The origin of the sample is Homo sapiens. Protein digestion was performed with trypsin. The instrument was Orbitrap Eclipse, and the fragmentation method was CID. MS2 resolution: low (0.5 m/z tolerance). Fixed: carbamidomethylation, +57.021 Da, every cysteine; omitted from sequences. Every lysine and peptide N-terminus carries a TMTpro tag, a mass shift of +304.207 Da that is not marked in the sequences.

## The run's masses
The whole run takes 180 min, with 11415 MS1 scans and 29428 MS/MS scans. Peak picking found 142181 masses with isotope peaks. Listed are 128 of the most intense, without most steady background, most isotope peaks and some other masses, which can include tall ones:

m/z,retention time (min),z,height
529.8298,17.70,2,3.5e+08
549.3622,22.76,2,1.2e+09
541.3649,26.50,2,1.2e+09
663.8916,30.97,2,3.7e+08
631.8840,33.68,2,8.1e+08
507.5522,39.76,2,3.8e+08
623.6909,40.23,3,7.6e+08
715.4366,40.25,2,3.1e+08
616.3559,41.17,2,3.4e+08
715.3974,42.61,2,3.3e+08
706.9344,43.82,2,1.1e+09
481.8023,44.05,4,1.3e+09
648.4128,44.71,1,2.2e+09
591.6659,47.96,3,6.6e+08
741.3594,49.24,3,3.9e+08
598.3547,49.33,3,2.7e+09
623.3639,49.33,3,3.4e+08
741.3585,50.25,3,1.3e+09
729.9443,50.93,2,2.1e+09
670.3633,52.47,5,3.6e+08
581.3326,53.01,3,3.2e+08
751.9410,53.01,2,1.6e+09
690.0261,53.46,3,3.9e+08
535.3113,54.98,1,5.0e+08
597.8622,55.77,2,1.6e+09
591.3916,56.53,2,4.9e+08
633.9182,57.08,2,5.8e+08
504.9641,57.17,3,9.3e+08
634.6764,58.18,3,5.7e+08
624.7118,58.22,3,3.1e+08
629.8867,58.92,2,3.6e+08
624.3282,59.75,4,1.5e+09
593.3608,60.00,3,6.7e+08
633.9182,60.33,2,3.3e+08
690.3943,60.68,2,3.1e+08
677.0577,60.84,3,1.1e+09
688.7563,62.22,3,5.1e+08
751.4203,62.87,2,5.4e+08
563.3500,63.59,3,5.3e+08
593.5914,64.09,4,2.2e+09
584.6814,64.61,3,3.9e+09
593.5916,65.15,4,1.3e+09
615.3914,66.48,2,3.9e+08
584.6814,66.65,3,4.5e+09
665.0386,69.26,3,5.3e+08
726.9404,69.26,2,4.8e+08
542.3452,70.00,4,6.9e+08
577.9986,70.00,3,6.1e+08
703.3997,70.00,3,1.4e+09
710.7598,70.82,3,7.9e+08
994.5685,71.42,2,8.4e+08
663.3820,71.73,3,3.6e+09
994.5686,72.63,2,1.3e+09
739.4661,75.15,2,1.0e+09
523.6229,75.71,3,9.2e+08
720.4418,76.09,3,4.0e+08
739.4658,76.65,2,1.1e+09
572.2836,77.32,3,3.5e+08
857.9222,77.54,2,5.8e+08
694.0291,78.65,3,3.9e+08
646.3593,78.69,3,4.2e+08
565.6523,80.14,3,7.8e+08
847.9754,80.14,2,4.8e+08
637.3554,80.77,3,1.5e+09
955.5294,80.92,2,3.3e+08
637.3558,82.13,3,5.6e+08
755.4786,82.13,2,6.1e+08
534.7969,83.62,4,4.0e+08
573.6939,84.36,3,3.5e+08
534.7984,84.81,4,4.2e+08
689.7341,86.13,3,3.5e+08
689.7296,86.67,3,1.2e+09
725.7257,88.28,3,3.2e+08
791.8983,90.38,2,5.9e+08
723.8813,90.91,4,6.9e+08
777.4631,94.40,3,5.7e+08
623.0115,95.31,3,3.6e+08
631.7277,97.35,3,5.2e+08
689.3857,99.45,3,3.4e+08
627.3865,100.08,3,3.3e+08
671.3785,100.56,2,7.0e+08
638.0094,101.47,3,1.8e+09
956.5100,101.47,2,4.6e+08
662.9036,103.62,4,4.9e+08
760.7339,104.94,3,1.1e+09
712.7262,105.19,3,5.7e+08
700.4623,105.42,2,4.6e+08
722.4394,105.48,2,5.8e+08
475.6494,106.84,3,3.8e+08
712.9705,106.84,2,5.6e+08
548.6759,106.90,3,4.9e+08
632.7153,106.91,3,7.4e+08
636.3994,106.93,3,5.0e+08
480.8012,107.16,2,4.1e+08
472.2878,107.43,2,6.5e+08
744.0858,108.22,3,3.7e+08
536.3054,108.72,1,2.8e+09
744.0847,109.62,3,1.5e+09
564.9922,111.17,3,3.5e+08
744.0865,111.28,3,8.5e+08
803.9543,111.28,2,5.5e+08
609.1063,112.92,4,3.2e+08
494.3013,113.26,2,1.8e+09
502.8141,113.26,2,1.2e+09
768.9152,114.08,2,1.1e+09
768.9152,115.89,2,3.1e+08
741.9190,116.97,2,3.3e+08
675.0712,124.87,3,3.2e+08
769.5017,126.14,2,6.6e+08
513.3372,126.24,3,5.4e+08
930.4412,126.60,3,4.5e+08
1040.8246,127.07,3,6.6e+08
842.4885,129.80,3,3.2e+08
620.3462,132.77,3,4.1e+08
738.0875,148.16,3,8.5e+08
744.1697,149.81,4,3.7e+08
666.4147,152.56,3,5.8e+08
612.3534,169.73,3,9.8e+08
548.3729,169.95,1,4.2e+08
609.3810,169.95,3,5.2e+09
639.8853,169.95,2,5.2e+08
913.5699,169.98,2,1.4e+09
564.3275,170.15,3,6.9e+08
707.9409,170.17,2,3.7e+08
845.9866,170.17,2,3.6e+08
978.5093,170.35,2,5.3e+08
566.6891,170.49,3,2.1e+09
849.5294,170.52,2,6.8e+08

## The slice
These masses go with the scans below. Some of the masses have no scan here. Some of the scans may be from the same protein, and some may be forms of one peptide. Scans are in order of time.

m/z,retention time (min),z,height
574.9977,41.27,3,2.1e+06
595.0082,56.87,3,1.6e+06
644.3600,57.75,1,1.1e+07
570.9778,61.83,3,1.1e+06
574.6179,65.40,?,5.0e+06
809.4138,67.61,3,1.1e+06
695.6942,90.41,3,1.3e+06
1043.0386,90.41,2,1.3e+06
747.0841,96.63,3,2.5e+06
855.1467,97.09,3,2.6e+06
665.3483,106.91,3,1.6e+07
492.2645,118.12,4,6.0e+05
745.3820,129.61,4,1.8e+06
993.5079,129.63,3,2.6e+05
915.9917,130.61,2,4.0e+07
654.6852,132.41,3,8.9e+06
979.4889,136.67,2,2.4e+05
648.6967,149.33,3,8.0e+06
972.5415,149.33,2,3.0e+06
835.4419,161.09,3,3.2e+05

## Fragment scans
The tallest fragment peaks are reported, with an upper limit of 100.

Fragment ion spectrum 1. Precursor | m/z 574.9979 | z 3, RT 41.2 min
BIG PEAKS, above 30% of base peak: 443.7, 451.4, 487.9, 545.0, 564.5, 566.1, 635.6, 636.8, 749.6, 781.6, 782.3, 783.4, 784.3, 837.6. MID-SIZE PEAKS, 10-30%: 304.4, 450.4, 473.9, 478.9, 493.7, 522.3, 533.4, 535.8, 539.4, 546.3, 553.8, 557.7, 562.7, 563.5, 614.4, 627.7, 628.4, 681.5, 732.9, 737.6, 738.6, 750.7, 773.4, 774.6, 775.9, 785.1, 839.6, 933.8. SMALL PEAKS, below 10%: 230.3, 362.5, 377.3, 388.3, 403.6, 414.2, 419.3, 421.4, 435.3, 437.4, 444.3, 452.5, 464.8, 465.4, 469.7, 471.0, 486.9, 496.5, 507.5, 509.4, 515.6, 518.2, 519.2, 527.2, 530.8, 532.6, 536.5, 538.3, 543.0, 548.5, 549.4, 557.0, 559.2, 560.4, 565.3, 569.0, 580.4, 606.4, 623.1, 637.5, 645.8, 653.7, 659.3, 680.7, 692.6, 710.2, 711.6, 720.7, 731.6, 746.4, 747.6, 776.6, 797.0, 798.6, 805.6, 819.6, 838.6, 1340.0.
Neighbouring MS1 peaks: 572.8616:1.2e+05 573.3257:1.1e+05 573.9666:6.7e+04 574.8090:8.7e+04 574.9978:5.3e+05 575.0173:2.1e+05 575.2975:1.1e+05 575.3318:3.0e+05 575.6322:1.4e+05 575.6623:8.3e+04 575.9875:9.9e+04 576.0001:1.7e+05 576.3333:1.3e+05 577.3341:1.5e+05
Interpreted peaks:
| m/z | ion |
|---|---|
| 451.4 | y1 +K |
| 564.5 | y2 +L |
| 635.6 | y3 +A |
| 749.6 | y4 +N |
| 443.7 | y5++ +H |
| 837.6 | b5 |
| 419.3 | b5++ |
| 580.4 | b8++ +HNA |
| 636.8 | b9++ +L |
| 731.6 | y4-H2O |
| 819.6 | b5-H2O |
| 452.5 | y1 isotope |
| 750.7 | y4 isotope |
| 838.6 | b5 isotope |
Peptide call: PFSNSHNALK
Probability correct: 0.95
From: Creatine kinase B-type (CKB, P12277)

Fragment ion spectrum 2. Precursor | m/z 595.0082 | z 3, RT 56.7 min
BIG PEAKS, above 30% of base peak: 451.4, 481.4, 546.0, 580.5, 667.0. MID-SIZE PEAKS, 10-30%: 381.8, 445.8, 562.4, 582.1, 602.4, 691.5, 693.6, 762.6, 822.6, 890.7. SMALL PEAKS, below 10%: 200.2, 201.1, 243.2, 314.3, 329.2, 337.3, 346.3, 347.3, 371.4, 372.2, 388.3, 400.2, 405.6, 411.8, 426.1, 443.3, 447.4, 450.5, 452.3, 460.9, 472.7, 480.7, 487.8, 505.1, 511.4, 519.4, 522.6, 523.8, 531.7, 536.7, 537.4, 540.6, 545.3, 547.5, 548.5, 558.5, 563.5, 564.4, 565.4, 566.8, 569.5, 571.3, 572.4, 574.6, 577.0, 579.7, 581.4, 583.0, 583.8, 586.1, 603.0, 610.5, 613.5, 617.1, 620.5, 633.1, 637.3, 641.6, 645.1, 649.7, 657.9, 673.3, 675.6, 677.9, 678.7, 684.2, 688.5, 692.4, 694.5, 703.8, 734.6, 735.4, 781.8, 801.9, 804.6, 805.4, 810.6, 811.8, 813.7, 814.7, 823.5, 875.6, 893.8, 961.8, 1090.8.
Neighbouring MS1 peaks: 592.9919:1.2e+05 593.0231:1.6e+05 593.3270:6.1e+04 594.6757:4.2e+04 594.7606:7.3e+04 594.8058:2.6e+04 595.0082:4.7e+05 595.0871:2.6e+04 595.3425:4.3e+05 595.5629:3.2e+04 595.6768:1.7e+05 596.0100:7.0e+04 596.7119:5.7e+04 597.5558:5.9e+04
Interpreted peaks:
| m/z | ion |
|---|---|
| 451.4 | y1 +K |
| 580.5 | y2 +E |
| 693.6 | y3 +L |
| 822.6 | y4 +E |
| 447.4 | y5++ +A |
| 519.4 | b2 +DV |
| 620.5 | b3 +T |
| 691.5 | b4 +A |
| 762.6 | b5 +A |
| 381.8 | b5++ |
| 890.7 | b6 +Q |
| 445.8 | b6++ |
| 961.8 | b7 +A |
| 481.4 | b7++ |
| 1090.8 | b8 +E |
| 546.0 | b8++ |
| 667.0 | b10++ +LE |
| 562.4 | y2-H2O |
| 675.6 | y3-H2O |
| 804.6 | y4-H2O |
| 602.4 | b9++ or b3-H2O |
| 452.3 | y1 isotope |
| 581.4 | y2 isotope |
| 692.4 | b4 isotope |
| 694.5 | y3 isotope |
| 823.5 | y4 isotope |
Peptide call: DVTAAQAELEK
Probability correct: 0.99
From: CDK5 regulatory subunit-associated protein 2 (CDK5RAP2, Q96SN8)

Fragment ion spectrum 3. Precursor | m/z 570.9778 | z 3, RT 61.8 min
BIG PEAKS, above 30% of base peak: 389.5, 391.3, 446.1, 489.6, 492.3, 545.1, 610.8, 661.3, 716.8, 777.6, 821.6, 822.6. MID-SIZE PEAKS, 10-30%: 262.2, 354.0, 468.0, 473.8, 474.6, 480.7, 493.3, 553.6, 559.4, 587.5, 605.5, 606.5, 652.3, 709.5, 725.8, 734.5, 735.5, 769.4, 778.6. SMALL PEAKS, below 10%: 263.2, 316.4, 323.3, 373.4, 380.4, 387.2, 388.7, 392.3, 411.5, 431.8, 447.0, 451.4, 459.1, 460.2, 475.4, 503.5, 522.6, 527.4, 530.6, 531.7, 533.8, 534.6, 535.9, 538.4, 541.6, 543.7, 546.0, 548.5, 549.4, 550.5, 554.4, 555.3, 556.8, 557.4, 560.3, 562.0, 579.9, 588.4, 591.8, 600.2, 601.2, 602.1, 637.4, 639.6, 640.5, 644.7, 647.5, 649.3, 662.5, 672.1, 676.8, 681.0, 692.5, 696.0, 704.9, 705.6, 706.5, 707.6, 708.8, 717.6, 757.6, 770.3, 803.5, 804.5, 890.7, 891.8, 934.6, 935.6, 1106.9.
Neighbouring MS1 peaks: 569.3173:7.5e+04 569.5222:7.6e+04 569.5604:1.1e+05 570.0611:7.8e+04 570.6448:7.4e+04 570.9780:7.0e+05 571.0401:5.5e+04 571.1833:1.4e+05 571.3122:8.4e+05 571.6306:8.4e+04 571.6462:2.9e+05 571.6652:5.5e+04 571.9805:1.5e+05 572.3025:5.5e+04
Interpreted peaks:
| m/z | ion |
|---|---|
| 262.2 | y2 +SR |
| 391.3 | y3 +E |
| 492.3 | y4 +T |
| 605.5 | y5 +L |
| 734.5 | y6 +E |
| 821.6 | y7 +S |
| 934.6 | y8 +I |
| 468.0 | y8++ |
| 706.5 | b5 |
| 354.0 | b5++ |
| 777.6 | b6 +A |
| 389.5 | b6++ |
| 890.7 | b7 +I |
| 446.1 | b7++ |
| 489.6 | b8++ +S |
| 610.8 | b10++ +EL |
| 661.3 | b11++ +T |
| 725.8 | b12++ +E |
| 480.7 | b8-H2O++ |
| 545.1 | b9-H2O++ |
| 652.3 | b11-H2O++ |
| 392.3 | y3 isotope |
| 493.3 | y4 isotope |
| 735.5 | y6 isotope |
Peptide call: TATAGAISELTESR
Probability correct: 0.99
From: Cytospin-B (SPECC1, Q5M775)

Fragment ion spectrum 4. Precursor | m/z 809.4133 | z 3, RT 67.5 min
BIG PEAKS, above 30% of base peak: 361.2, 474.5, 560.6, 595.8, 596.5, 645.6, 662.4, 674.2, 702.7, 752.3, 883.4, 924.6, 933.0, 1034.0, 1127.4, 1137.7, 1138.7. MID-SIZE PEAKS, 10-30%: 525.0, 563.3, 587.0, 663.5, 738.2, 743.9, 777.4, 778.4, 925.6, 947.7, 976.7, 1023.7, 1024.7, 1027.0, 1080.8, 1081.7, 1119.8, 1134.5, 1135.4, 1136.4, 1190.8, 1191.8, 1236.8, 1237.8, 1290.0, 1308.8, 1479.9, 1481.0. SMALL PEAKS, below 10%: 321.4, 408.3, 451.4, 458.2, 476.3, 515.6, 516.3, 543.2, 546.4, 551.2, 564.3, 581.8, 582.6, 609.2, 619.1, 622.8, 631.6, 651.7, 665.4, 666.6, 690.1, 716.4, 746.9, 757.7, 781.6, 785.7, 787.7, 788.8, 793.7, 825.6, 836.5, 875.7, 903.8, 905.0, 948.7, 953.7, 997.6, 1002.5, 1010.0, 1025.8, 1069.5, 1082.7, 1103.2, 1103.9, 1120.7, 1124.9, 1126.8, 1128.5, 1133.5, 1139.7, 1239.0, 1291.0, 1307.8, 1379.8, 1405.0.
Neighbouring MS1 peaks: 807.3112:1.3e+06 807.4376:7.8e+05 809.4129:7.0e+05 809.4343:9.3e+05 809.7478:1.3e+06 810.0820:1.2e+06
Interpreted peaks:
| m/z | ion |
|---|---|
| 361.2 | y3 +ADR |
| 476.3 | y4 +N[Deamidated] |
| 563.3 | y5 +S |
| 662.4 | y6 +V |
| 777.4 | y7 +D |
| 924.6 | y8 +F |
| 1023.7 | y9 +V |
| 1080.8 | y10 +G |
| 1137.7 | y11 +G |
| 1236.8 | y12 +V |
| 619.1 | y12++ |
| 1307.8 | y13 +A |
| 690.1 | y14++ +A |
| 1479.9 | y15 +T |
| 947.7 | b7 |
| 474.5 | b7++ |
| 525.0 | b8++ +T |
| 1119.8 | b9 +A |
| 560.6 | b9++ |
| 1190.8 | b10 +A |
| 595.8 | b10++ |
| 1290.0 | b11 +V |
| 645.6 | b11++ |
| 674.2 | b12++ +G |
| 702.7 | b13++ +G |
| 752.3 | b14++ +V |
| 825.6 | b15++ +F |
| 883.4 | b16++ +D |
| 1126.8 | b21++ |
| 458.2 | y4-H2O |
| 546.4 | y5-NH3 |
| 716.4 | b5-NH3 |
| 564.3 | y5 isotope |
| 663.5 | y6 isotope |
| 778.4 | y7 isotope |
| 925.6 | y8 isotope |
| 948.7 | b7 isotope |
| 1081.7 | y10 isotope |
| 1120.7 | b9 isotope |
| 1138.7 | y11 isotope |
| 1191.8 | b10 isotope |
| 1291.0 | b11 isotope |
Peptide call: RGTGGVDTAAVGGVFDVSN[Deamidated]ADR
Probability correct: 0.95
From: Creatine kinase B-type (CKB, P12277)

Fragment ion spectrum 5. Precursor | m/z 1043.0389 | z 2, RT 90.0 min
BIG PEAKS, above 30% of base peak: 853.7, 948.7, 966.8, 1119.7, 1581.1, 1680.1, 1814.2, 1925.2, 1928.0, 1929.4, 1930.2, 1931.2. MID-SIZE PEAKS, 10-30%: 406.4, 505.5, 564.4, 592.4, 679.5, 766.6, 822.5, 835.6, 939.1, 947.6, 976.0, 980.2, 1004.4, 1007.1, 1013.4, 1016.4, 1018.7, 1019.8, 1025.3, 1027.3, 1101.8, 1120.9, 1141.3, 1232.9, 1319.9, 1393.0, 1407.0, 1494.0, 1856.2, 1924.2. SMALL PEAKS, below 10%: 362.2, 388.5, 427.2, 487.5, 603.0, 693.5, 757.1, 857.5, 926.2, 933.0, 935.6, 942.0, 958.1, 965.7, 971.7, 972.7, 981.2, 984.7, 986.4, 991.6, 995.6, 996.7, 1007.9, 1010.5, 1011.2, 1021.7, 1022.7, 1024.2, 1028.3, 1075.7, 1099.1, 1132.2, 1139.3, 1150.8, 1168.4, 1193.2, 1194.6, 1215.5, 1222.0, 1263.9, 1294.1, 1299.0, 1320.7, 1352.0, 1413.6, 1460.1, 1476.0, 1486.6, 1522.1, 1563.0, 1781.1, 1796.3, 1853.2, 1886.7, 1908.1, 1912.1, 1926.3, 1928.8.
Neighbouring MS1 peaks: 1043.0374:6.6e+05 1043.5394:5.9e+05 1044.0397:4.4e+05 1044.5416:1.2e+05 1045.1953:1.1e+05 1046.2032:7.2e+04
Interpreted peaks:
| m/z | ion |
|---|---|
| 564.4 | y4 |
| 693.5 | y5 +E |
| 822.5 | y6 +E |
| 935.6 | y7 +L |
| 1119.7 | y9 +PS |
| 1232.9 | y10 +L |
| 1319.9 | y11 +S |
| 1407.0 | y12 +S |
| 1494.0 | y13 +S |
| 1581.1 | y14 +S |
| 1680.1 | y15 +V |
| 406.4 | b1 +T |
| 505.5 | b2 +V |
| 679.5 | b4 +SS |
| 766.6 | b5 +S |
| 853.7 | b6 +S |
| 966.8 | b7 +L |
| 1150.8 | b9 +PS |
| 1263.9 | b10 +L |
| 1393.0 | b11 +E |
| 1522.1 | b12 +E |
| 1814.2 | b14 +YE |
| 1101.8 | y9-H2O |
| 1476.0 | y13-H2O |
| 1563.0 | y14-H2O |
| 487.5 | b2-H2O |
| 835.6 | b6-H2O |
| 948.7 | b7-H2O |
| 1120.9 | y9 isotope |
| 1320.7 | y11 isotope |
Peptide call: TVSSSSLPSLEEYEPR
Probability correct: 0.99
From: Probable helicase with zinc finger domain (HELZ, P42694)

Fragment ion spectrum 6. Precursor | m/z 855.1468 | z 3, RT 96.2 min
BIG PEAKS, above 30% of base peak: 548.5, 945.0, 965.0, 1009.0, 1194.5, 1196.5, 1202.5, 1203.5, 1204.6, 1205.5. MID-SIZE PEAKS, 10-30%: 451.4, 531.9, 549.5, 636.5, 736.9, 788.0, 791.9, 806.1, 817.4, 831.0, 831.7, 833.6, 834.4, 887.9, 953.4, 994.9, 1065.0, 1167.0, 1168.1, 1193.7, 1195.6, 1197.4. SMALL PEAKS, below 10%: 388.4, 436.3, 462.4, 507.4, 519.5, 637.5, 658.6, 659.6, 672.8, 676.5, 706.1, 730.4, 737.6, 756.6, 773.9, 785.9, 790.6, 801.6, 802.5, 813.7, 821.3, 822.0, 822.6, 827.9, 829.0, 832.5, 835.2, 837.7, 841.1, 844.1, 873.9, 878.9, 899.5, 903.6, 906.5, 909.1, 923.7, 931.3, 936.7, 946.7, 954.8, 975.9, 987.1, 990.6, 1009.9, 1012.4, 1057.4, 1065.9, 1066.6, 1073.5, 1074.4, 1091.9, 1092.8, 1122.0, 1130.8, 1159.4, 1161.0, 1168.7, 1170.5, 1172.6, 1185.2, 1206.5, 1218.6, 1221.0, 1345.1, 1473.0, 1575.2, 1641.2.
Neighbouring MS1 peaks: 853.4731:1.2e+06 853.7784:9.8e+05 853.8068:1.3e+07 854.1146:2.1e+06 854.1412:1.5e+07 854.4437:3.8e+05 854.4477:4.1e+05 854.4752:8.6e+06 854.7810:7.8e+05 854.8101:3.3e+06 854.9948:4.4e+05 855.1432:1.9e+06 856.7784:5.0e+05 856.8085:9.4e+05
Interpreted peaks:
| m/z | ion |
|---|---|
| 451.4 | y1 +K |
| 548.5 | y2 +P |
| 676.5 | y3 +Q |
| 790.6 | y4 +N |
| 903.6 | y5 +I |
| 990.6 | y6 +S |
| 1091.9 | y7 +T |
| 1641.2 | y12 |
| 821.3 | y12++ |
| 965.0 | y14++ +MR |
| 1065.0 | y16++ +AE |
| 436.3 | b1 +M |
| 507.4 | b2 +A |
| 636.5 | b3 +E |
| 923.7 | b5 +MR |
| 1473.0 | b10 |
| 736.9 | b10++ |
| 831.0 | b12++ +TS |
| 887.9 | b13++ +I |
| 945.0 | b14++ +N |
| 1009.0 | b15++ +Q |
| 549.5 | y2 isotope |
| 637.5 | b3 isotope |
| 1092.8 | y7 isotope |
Peptide call: MAEMRPPLIETSINQPK
Probability correct: 0.99
From: Erbin (ERBIN, Q96RT1)

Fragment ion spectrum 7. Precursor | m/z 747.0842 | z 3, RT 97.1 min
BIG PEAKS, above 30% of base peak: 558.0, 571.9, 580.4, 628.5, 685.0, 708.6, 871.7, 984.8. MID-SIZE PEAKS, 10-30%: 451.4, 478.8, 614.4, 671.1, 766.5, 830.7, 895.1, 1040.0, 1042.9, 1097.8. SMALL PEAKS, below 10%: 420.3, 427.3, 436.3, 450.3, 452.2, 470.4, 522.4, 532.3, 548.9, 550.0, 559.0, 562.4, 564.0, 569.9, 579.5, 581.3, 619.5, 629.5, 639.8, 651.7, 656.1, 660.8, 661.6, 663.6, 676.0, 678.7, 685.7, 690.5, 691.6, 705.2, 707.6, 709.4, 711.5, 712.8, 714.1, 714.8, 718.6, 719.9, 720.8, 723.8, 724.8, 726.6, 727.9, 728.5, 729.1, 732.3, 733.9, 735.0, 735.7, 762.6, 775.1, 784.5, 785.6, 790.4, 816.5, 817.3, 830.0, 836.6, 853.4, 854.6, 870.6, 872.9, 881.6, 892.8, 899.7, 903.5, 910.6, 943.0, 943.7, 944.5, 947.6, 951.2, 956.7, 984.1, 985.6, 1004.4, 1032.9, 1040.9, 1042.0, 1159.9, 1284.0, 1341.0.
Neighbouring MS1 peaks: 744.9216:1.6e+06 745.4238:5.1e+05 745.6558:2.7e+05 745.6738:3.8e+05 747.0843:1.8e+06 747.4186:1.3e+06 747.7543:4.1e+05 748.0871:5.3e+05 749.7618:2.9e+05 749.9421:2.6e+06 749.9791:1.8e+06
Interpreted peaks:
| m/z | ion |
|---|---|
| 451.4 | y1 +K |
| 580.4 | y2 +E |
| 708.6 | y3 +Q |
| 871.7 | y4 +Y |
| 984.8 | y5 +L |
| 1097.8 | y6 +L |
| 1284.0 | y7 +W |
| 671.1 | y8++ +G |
| 420.3 | b1 +D |
| 661.6 | b3 +LQ |
| 762.6 | b4 +T |
| 899.7 | b5 +H |
| 956.7 | b6 +G |
| 478.8 | b6++ |
| 571.9 | b7++ +W |
| 628.5 | b8++ +L |
| 685.0 | b9++ +L |
| 766.5 | b10++ +Y |
| 830.7 | b11++ +Q |
| 895.1 | b12++ +E |
| 691.6 | y3-NH3 |
| 452.2 | y1 isotope |
| 581.3 | y2 isotope |
| 709.4 | y3 isotope |
| 985.6 | y5 isotope |
Peptide call: DLQTHGWLLYQEK
Probability correct: 0.99
From: ATP-dependent RNA helicase DHX29 (DHX29, Q7Z478)

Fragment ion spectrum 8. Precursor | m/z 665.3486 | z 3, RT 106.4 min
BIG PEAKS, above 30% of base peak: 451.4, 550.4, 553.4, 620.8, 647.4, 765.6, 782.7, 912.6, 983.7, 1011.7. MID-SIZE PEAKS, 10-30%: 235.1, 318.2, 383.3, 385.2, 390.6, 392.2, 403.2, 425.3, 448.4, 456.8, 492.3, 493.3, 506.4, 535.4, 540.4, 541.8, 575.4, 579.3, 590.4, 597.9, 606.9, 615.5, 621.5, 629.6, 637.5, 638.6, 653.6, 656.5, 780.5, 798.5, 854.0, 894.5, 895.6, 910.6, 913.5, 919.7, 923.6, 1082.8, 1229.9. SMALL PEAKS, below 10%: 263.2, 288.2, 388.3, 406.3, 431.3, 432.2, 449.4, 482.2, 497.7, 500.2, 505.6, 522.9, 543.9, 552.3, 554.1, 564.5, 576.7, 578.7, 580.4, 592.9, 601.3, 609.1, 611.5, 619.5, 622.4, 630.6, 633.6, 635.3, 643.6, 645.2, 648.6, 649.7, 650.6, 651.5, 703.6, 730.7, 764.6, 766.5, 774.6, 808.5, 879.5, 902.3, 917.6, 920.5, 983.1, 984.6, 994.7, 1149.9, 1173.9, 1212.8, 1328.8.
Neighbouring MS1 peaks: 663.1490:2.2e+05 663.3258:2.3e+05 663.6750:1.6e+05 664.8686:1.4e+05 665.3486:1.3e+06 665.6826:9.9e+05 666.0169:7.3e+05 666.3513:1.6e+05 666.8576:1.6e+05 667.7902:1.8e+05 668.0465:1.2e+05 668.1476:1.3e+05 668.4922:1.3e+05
Interpreted peaks:
| m/z | ion |
|---|---|
| 425.3 | y3 +HLR |
| 540.4 | y4 +D |
| 798.5 | y6 +EE |
| 912.6 | y7 +N |
| 456.8 | y7++ |
| 1011.7 | y8 +V |
| 506.4 | y8++ |
| 615.5 | y9++ +W[Dioxidation] |
| 1328.8 | y10 +V |
| 406.3 | b1 +T |
| 553.4 | b2 +F |
| 765.6 | b4 +LV |
| 983.7 | b5 +W[Dioxidation] |
| 1082.8 | b6 +V |
| 541.8 | b6++ |
| 854.0 | b11++ |
| 910.6 | b12++ +L |
| 651.5 | y5-H2O |
| 780.5 | y6-H2O |
| 894.5 | y7-H2O |
| 895.6 | y7-NH3 |
| 994.7 | y8-NH3 |
| 535.4 | b2-H2O |
| 638.6 | a3 |
| 766.5 | b4 isotope |
| 913.5 | y7 isotope |
| 984.6 | b5 isotope |
Peptide call: TFLVW[Dioxidation]VNEEDHLR
Probability correct: 0.90
From: Creatine kinase B-type (CKB, P12277)

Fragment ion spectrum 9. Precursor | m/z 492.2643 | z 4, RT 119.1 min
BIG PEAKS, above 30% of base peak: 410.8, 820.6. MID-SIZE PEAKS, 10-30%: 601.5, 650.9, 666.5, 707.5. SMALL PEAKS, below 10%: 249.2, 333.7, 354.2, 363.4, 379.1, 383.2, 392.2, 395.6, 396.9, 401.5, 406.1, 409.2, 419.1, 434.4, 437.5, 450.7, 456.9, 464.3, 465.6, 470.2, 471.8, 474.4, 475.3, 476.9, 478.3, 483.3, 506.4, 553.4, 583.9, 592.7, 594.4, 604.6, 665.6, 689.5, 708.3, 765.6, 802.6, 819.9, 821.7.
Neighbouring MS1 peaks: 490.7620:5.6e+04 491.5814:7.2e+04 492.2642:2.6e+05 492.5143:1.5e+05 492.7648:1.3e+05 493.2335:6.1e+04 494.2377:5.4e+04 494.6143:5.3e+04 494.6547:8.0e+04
Relative to scan 8, the neutral mass is about 28.00 Da lighter. Recurring here: scan 8's b2, b4, y7++ and y8++. Shifted by that mass, divided by the ion's charge: that scan's y9++ to 601.5.
Interpreted peaks:
| m/z | ion |
|---|---|
| 456.9 | y7++ |
| 506.4 | y8++ +V |
| 601.5 | y9++ +W[Trp->Kynurenin] |
| 401.5 | y9+++ |
| 650.9 | y10++ +V |
| 707.5 | y11++ +L |
| 553.4 | b2 +TF |
| 666.5 | b3 +L |
| 765.6 | b4 +V |
Peptide call: TFLVW[Trp->Kynurenin]VNEEDHLR
Probability correct: 0.90
From: Creatine kinase B-type (CKB, P12277)

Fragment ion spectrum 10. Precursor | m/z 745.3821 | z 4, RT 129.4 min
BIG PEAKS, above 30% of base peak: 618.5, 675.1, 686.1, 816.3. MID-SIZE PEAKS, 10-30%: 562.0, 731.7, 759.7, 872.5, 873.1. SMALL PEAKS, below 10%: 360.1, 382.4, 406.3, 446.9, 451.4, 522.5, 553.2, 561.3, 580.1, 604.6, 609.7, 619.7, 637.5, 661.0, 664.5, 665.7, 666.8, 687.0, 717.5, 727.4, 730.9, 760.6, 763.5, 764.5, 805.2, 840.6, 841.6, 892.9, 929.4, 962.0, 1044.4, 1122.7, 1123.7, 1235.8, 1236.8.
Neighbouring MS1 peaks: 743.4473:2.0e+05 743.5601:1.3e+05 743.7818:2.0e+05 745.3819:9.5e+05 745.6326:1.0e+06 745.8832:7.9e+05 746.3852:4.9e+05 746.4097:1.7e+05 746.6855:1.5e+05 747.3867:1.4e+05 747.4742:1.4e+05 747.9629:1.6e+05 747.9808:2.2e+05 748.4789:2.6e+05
Interpreted peaks:
| m/z | ion |
|---|---|
| 580.1 | y6++ |
| 637.5 | y7++ +D |
| 686.1 | y8++ +P |
| 759.7 | y9++ +F |
| 816.3 | y10++ +I |
| 872.5 | y11++ +I |
| 664.5 | b4 |
| 763.5 | b5 +V |
| 1122.7 | b8 +EDD |
| 562.0 | b8++ |
| 1235.8 | b9 +L |
| 618.5 | b9++ |
| 675.1 | b10++ +I |
| 731.7 | b11++ +I |
| 805.2 | b12++ +F |
| 764.5 | b5 isotope |
| 1123.7 | b8 isotope |
| 1236.8 | b9 isotope |
Peptide call: TSGNVEDDLIIFPDDCEFKR
Probability correct: 0.99
From: Proteasomal ubiquitin receptor ADRM1 (ADRM1, Q16186)

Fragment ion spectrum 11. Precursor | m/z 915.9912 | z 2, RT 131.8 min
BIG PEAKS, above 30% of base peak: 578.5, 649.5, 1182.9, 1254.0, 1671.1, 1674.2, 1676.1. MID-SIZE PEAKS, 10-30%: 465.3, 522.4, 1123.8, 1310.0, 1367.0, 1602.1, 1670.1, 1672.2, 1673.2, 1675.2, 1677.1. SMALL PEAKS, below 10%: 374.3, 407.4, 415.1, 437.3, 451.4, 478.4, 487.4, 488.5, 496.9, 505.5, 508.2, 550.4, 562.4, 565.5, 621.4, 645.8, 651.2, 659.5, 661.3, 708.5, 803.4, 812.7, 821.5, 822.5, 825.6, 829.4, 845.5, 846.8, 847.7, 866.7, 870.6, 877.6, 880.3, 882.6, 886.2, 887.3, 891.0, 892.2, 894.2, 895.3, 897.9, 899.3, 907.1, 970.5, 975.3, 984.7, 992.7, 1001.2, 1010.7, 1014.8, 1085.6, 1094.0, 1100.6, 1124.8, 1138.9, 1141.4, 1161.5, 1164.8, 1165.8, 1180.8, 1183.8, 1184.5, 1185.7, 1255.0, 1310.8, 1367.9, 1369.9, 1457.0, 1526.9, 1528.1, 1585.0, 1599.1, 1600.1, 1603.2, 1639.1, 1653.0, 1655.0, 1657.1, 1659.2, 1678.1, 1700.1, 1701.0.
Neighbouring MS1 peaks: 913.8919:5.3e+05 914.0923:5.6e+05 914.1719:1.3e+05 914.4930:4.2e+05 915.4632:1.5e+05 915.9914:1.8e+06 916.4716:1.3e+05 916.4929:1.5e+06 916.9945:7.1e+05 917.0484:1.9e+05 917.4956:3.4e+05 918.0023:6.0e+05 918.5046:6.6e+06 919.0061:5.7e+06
Interpreted peaks:
| m/z | ion |
|---|---|
| 522.4 | y4 |
| 708.5 | y6 +GE |
| 821.5 | y7 +L |
| 984.7 | y8 +Y |
| 1085.6 | y9 +T |
| 1182.9 | y10 +P |
| 1254.0 | y11 +A |
| 1367.0 | y12 +L |
| 465.3 | b1 +C |
| 578.5 | b2 +L |
| 649.5 | b3 +A |
| 847.7 | b5 +PT |
| 1010.7 | b6 +Y |
| 1123.8 | b7 +L |
| 1180.8 | b8 +G |
| 1310.0 | b9 +E |
| 1457.0 | b10 +F |
| 1657.1 | b12 +SL |
| 1164.8 | y10-H2O |
| 992.7 | b6-H2O |
| 1639.1 | b12-H2O |
| 437.3 | a1 |
| 550.4 | a2 |
| 621.4 | a3 |
| 822.5 | y7 isotope |
| 1124.8 | b7 isotope |
| 1183.8 | y10 isotope |
| 1255.0 | y11 isotope |
| 1310.8 | b9 isotope |
| 1367.9 | y12 isotope |
Peptide call: CLAPTYLGEFSLR
Probability correct: 0.99
From: Deoxyhypusine synthase (DHPS, P49366)

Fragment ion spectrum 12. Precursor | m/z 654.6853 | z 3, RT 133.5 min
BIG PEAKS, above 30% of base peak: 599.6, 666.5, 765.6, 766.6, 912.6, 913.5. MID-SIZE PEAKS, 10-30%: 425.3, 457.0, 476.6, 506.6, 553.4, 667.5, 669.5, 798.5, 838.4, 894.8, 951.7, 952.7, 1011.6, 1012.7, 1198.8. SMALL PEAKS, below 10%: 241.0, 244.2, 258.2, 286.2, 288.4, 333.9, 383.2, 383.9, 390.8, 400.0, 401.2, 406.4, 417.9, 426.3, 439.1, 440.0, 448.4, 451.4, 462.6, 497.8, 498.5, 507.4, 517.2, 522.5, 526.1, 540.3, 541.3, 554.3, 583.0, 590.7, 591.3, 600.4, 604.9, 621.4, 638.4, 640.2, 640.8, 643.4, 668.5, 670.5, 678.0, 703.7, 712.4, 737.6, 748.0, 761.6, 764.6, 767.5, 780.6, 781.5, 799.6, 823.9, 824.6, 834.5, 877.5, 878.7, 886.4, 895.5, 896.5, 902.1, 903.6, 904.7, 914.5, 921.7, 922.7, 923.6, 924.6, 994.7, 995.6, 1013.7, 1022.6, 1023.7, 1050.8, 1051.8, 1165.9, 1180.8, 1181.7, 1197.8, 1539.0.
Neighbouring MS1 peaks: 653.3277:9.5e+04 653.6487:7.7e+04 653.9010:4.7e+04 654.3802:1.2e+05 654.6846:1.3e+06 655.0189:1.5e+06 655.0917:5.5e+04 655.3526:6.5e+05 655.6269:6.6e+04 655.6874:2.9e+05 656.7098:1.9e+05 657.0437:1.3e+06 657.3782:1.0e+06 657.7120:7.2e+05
Against scan 9, the neutral mass is about 3.99 Da lighter. Recurring here: that scan's b2, b3, b4, y7++ and y8++. Moved by the same mass, divided by the ion's charge: that scan's y9++ to 599.6.
Interpreted peaks:
| m/z | ion |
|---|---|
| 288.4 | y2 +LR |
| 425.3 | y3 +H |
| 540.3 | y4 +D |
| 669.5 | y5 +E |
| 798.5 | y6 +E |
| 912.6 | y7 +N |
| 457.0 | y7++ |
| 1011.6 | y8 +V |
| 506.6 | y8++ |
| 1197.8 | y9 +W |
| 599.6 | y9++ |
| 406.4 | b1 +T |
| 553.4 | b2 +F |
| 666.5 | b3 +L |
| 765.6 | b4 +V |
| 951.7 | b5 +W |
| 476.6 | b5++ |
| 1050.8 | b6 +V |
| 526.1 | b6++ |
| 838.4 | b11++ |
| 894.8 | b12++ +L |
| 522.5 | y4-H2O |
| 390.8 | y6-H2O++ |
| 895.5 | y7-NH3 |
| 426.3 | y3 isotope |
| 541.3 | y4 isotope |
| 554.3 | b2 isotope |
| 667.5 | b3 isotope |
| 670.5 | y5 isotope |
| 766.6 | b4 isotope |
| 799.6 | y6 isotope |
| 896.5 | y7-NH3 isotope |
| 952.7 | b5 isotope |
| 1051.8 | b6 isotope |
Peptide call: TFLVWVNEEDHLR
Probability correct: 0.99
From: Creatine kinase B-type (CKB, P12277)

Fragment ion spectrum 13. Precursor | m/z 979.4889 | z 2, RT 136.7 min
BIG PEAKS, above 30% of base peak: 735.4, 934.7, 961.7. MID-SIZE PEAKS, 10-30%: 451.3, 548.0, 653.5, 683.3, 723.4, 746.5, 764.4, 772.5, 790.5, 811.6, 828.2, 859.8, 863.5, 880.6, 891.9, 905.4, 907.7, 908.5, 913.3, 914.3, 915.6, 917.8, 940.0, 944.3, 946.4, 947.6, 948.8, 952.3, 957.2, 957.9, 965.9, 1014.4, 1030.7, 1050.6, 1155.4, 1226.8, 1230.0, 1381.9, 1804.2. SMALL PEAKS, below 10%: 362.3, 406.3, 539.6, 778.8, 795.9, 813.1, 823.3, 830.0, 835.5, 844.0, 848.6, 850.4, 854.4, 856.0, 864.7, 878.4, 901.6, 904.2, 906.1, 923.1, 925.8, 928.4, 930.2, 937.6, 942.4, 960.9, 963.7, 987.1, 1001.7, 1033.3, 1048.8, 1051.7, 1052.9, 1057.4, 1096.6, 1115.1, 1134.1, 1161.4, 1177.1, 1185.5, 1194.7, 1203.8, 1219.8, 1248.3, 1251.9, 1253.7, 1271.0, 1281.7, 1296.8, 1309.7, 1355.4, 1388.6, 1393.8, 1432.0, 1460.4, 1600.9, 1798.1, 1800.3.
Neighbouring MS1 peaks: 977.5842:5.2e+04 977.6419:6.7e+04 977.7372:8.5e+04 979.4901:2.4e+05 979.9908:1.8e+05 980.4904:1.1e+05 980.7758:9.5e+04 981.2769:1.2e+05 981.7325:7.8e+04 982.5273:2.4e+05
Interpreted peaks: none
Peptide call: no peptide assigned

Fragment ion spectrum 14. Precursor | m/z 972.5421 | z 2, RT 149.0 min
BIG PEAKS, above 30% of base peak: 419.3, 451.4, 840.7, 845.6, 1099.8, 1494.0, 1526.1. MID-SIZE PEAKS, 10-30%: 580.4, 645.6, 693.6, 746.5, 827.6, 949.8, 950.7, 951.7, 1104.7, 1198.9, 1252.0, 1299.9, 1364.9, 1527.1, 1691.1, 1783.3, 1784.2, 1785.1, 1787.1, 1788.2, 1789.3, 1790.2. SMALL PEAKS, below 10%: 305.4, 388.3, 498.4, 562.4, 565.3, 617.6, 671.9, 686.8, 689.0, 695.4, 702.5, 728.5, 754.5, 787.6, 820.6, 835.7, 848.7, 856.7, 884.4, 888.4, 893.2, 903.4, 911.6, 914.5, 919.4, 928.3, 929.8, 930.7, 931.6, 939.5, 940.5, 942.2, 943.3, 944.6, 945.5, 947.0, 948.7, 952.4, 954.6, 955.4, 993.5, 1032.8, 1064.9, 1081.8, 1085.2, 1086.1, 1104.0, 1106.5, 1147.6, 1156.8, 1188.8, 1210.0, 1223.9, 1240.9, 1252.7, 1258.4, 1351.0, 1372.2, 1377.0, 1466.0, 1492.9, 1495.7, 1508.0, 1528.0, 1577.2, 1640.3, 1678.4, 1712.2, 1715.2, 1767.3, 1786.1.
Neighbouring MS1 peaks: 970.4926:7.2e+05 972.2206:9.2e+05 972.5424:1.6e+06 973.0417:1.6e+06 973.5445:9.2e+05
Interpreted peaks:
| m/z | ion |
|---|---|
| 451.4 | y1 +K |
| 580.4 | y2 +E |
| 693.6 | y3 +L |
| 840.7 | y4 +F |
| 1099.8 | y6 +MQ |
| 1198.9 | y7 +V |
| 1299.9 | y8 +T |
| 1526.1 | y10 +PE |
| 419.3 | b1 +N |
| 645.6 | b3 +PE |
| 746.5 | b4 +T |
| 845.6 | b5 +V |
| 1104.7 | b7 +MQ |
| 1252.0 | b8 +F |
| 1364.9 | b9 +L |
| 1494.0 | b10 +E |
| 951.7 | y5-NH3 |
| 1081.8 | y6-H2O |
| 1508.0 | y10-H2O |
| 498.4 | b2-H2O |
| 728.5 | b4-H2O |
| 827.6 | b5-H2O |
| 617.6 | a3 |
| 948.7 | a6 |
| 1527.1 | y10 isotope |
Peptide call: NPETVMQFLEK
Probability correct: 0.99
From: Mitochondrial intermediate peptidase (MIPEP, Q99797)

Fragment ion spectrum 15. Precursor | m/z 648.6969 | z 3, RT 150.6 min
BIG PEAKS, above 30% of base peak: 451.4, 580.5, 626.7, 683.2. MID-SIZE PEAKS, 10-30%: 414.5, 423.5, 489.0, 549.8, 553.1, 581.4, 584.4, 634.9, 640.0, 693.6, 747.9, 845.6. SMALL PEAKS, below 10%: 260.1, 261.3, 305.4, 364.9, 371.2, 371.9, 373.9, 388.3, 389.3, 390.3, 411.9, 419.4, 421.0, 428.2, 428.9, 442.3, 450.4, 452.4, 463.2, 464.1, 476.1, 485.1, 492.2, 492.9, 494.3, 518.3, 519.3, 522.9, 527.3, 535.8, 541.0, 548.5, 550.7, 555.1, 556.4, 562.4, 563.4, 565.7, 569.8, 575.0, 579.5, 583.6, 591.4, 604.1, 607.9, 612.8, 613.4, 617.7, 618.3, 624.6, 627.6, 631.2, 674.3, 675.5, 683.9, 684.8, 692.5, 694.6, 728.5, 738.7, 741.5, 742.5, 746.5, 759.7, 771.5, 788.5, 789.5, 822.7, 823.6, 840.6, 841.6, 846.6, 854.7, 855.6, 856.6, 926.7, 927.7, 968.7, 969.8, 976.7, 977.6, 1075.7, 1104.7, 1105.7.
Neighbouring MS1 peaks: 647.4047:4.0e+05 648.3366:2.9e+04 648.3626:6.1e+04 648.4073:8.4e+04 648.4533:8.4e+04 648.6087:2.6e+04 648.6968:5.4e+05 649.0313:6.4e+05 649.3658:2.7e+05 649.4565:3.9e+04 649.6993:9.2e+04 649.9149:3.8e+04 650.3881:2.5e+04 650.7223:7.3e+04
The same neutral mass as scan 14, in a different charge state, but 2 min later. Recurring here: that scan's b1, b4, b5, b7, y1, y2, y3 and y4.
Interpreted peaks:
| m/z | ion |
|---|---|
| 451.4 | y1 +K |
| 580.5 | y2 +E |
| 693.6 | y3 +L |
| 840.6 | y4 +F |
| 968.7 | y5 +Q |
| 485.1 | y5++ |
| 419.4 | b1 +N |
| 746.5 | b4 +PET |
| 845.6 | b5 +V |
| 423.5 | b5++ |
| 976.7 | b6 +M |
| 489.0 | b6++ |
| 1104.7 | b7 +Q |
| 553.1 | b7++ |
| 626.7 | b8++ +F |
| 683.2 | b9++ +L |
| 562.4 | y2-H2O |
| 675.5 | y3-H2O |
| 728.5 | b4-H2O |
| 414.5 | b5-H2O++ |
| 452.4 | y1 isotope |
| 563.4 | y2-H2O isotope |
| 581.4 | y2 isotope |
| 694.6 | y3 isotope |
| 846.6 | b5 isotope |
| 969.8 | y5 isotope |
| 977.6 | b6 isotope |
Peptide call: NPETVMQFLEK
Probability correct: 0.99
From: Mitochondrial intermediate peptidase (MIPEP, Q99797)

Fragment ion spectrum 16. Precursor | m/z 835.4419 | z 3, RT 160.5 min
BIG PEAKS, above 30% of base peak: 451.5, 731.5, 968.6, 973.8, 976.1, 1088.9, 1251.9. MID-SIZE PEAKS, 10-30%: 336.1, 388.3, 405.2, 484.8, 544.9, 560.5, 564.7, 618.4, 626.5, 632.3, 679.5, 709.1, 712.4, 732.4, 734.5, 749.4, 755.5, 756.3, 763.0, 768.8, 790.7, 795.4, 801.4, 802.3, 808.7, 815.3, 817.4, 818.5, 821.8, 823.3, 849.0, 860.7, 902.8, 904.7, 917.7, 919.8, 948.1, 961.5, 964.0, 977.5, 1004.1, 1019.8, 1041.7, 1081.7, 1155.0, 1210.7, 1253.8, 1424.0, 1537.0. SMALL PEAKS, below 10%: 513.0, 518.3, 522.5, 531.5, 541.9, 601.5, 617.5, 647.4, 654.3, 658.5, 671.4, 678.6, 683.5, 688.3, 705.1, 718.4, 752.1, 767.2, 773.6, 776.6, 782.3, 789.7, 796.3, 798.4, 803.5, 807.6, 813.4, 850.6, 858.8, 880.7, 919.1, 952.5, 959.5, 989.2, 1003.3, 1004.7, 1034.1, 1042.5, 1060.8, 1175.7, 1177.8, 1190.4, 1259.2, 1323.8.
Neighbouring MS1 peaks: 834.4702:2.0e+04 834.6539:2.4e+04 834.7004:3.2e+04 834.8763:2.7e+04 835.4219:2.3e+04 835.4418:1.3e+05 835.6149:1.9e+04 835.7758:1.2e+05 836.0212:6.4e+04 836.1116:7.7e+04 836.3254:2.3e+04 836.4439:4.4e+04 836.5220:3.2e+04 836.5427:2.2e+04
Interpreted peaks:
| m/z | ion |
|---|---|
| 451.5 | y1 +K |
| 564.7 | y2 +L |
| 679.5 | y3 +D |
| 808.7 | y4 +E |
| 968.6 | y5 +C |
| 1081.7 | y6 +L |
| 1253.8 | y8 +GD |
| 709.1 | y9++ +Y |
| 823.3 | y11++ +ID |
| 731.5 | b4 |
| 860.7 | b5 +E |
| 973.8 | b6 +I |
| 1088.9 | b7 +D |
| 1251.9 | b8 +Y |
| 626.5 | b8++ |
| 1424.0 | b10 +GD |
| 1537.0 | b11 +L |
| 790.7 | y4-H2O |
| 617.5 | b8-H2O++ |
| 904.7 | b13-H2O++ |
| 732.4 | b4 isotope |
Peptide call: EALIEIDYGDLCEDLK
Probability correct: 0.99
From: Structural maintenance of chromosomes protein 1A (SMC1A, Q14683)

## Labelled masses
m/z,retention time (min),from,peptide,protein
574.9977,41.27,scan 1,PFSNSHNALK,CKB
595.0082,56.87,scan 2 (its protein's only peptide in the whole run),DVTAAQAELEK,CDK5RAP2 (rests on one peptide)
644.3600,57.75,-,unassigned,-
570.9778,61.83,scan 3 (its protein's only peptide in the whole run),TATAGAISELTESR,SPECC1 (rests on one peptide)
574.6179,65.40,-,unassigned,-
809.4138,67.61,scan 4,RGTGGVDTAAVGGVFDVSN[Deamidated]ADR,CKB
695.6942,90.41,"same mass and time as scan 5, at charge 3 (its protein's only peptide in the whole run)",TVSSSSLPSLEEYEPR,HELZ (rests on one peptide)
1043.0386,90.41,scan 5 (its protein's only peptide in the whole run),TVSSSSLPSLEEYEPR,HELZ (rests on one peptide)
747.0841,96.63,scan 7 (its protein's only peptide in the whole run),DLQTHGWLLYQEK,DHX29 (rests on one peptide)
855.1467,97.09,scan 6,MAEMRPPLIETSINQPK,ERBIN
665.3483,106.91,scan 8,TFLVW[Dioxidation]VNEEDHLR,CKB
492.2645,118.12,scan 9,TFLVW[Trp->Kynurenin]VNEEDHLR,CKB
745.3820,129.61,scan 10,TSGNVEDDLIIFPDDCEFKR,ADRM1
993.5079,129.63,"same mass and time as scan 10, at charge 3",TSGNVEDDLIIFPDDCEFKR,ADRM1
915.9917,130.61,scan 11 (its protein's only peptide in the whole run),CLAPTYLGEFSLR,DHPS (rests on one peptide)
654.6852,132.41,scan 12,TFLVWVNEEDHLR,CKB
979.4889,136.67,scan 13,unassigned,-
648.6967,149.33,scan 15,NPETVMQFLEK,MIPEP
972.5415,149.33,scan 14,NPETVMQFLEK,MIPEP
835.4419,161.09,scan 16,EALIEIDYGDLCEDLK,SMC1A

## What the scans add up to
- Scans 1, 4, 8, 9 and 12: 3 peptides of Creatine kinase B-type (CKB, P12277). These scans cover residues 2-11, 224-236 and 320-341 of its 381 residues.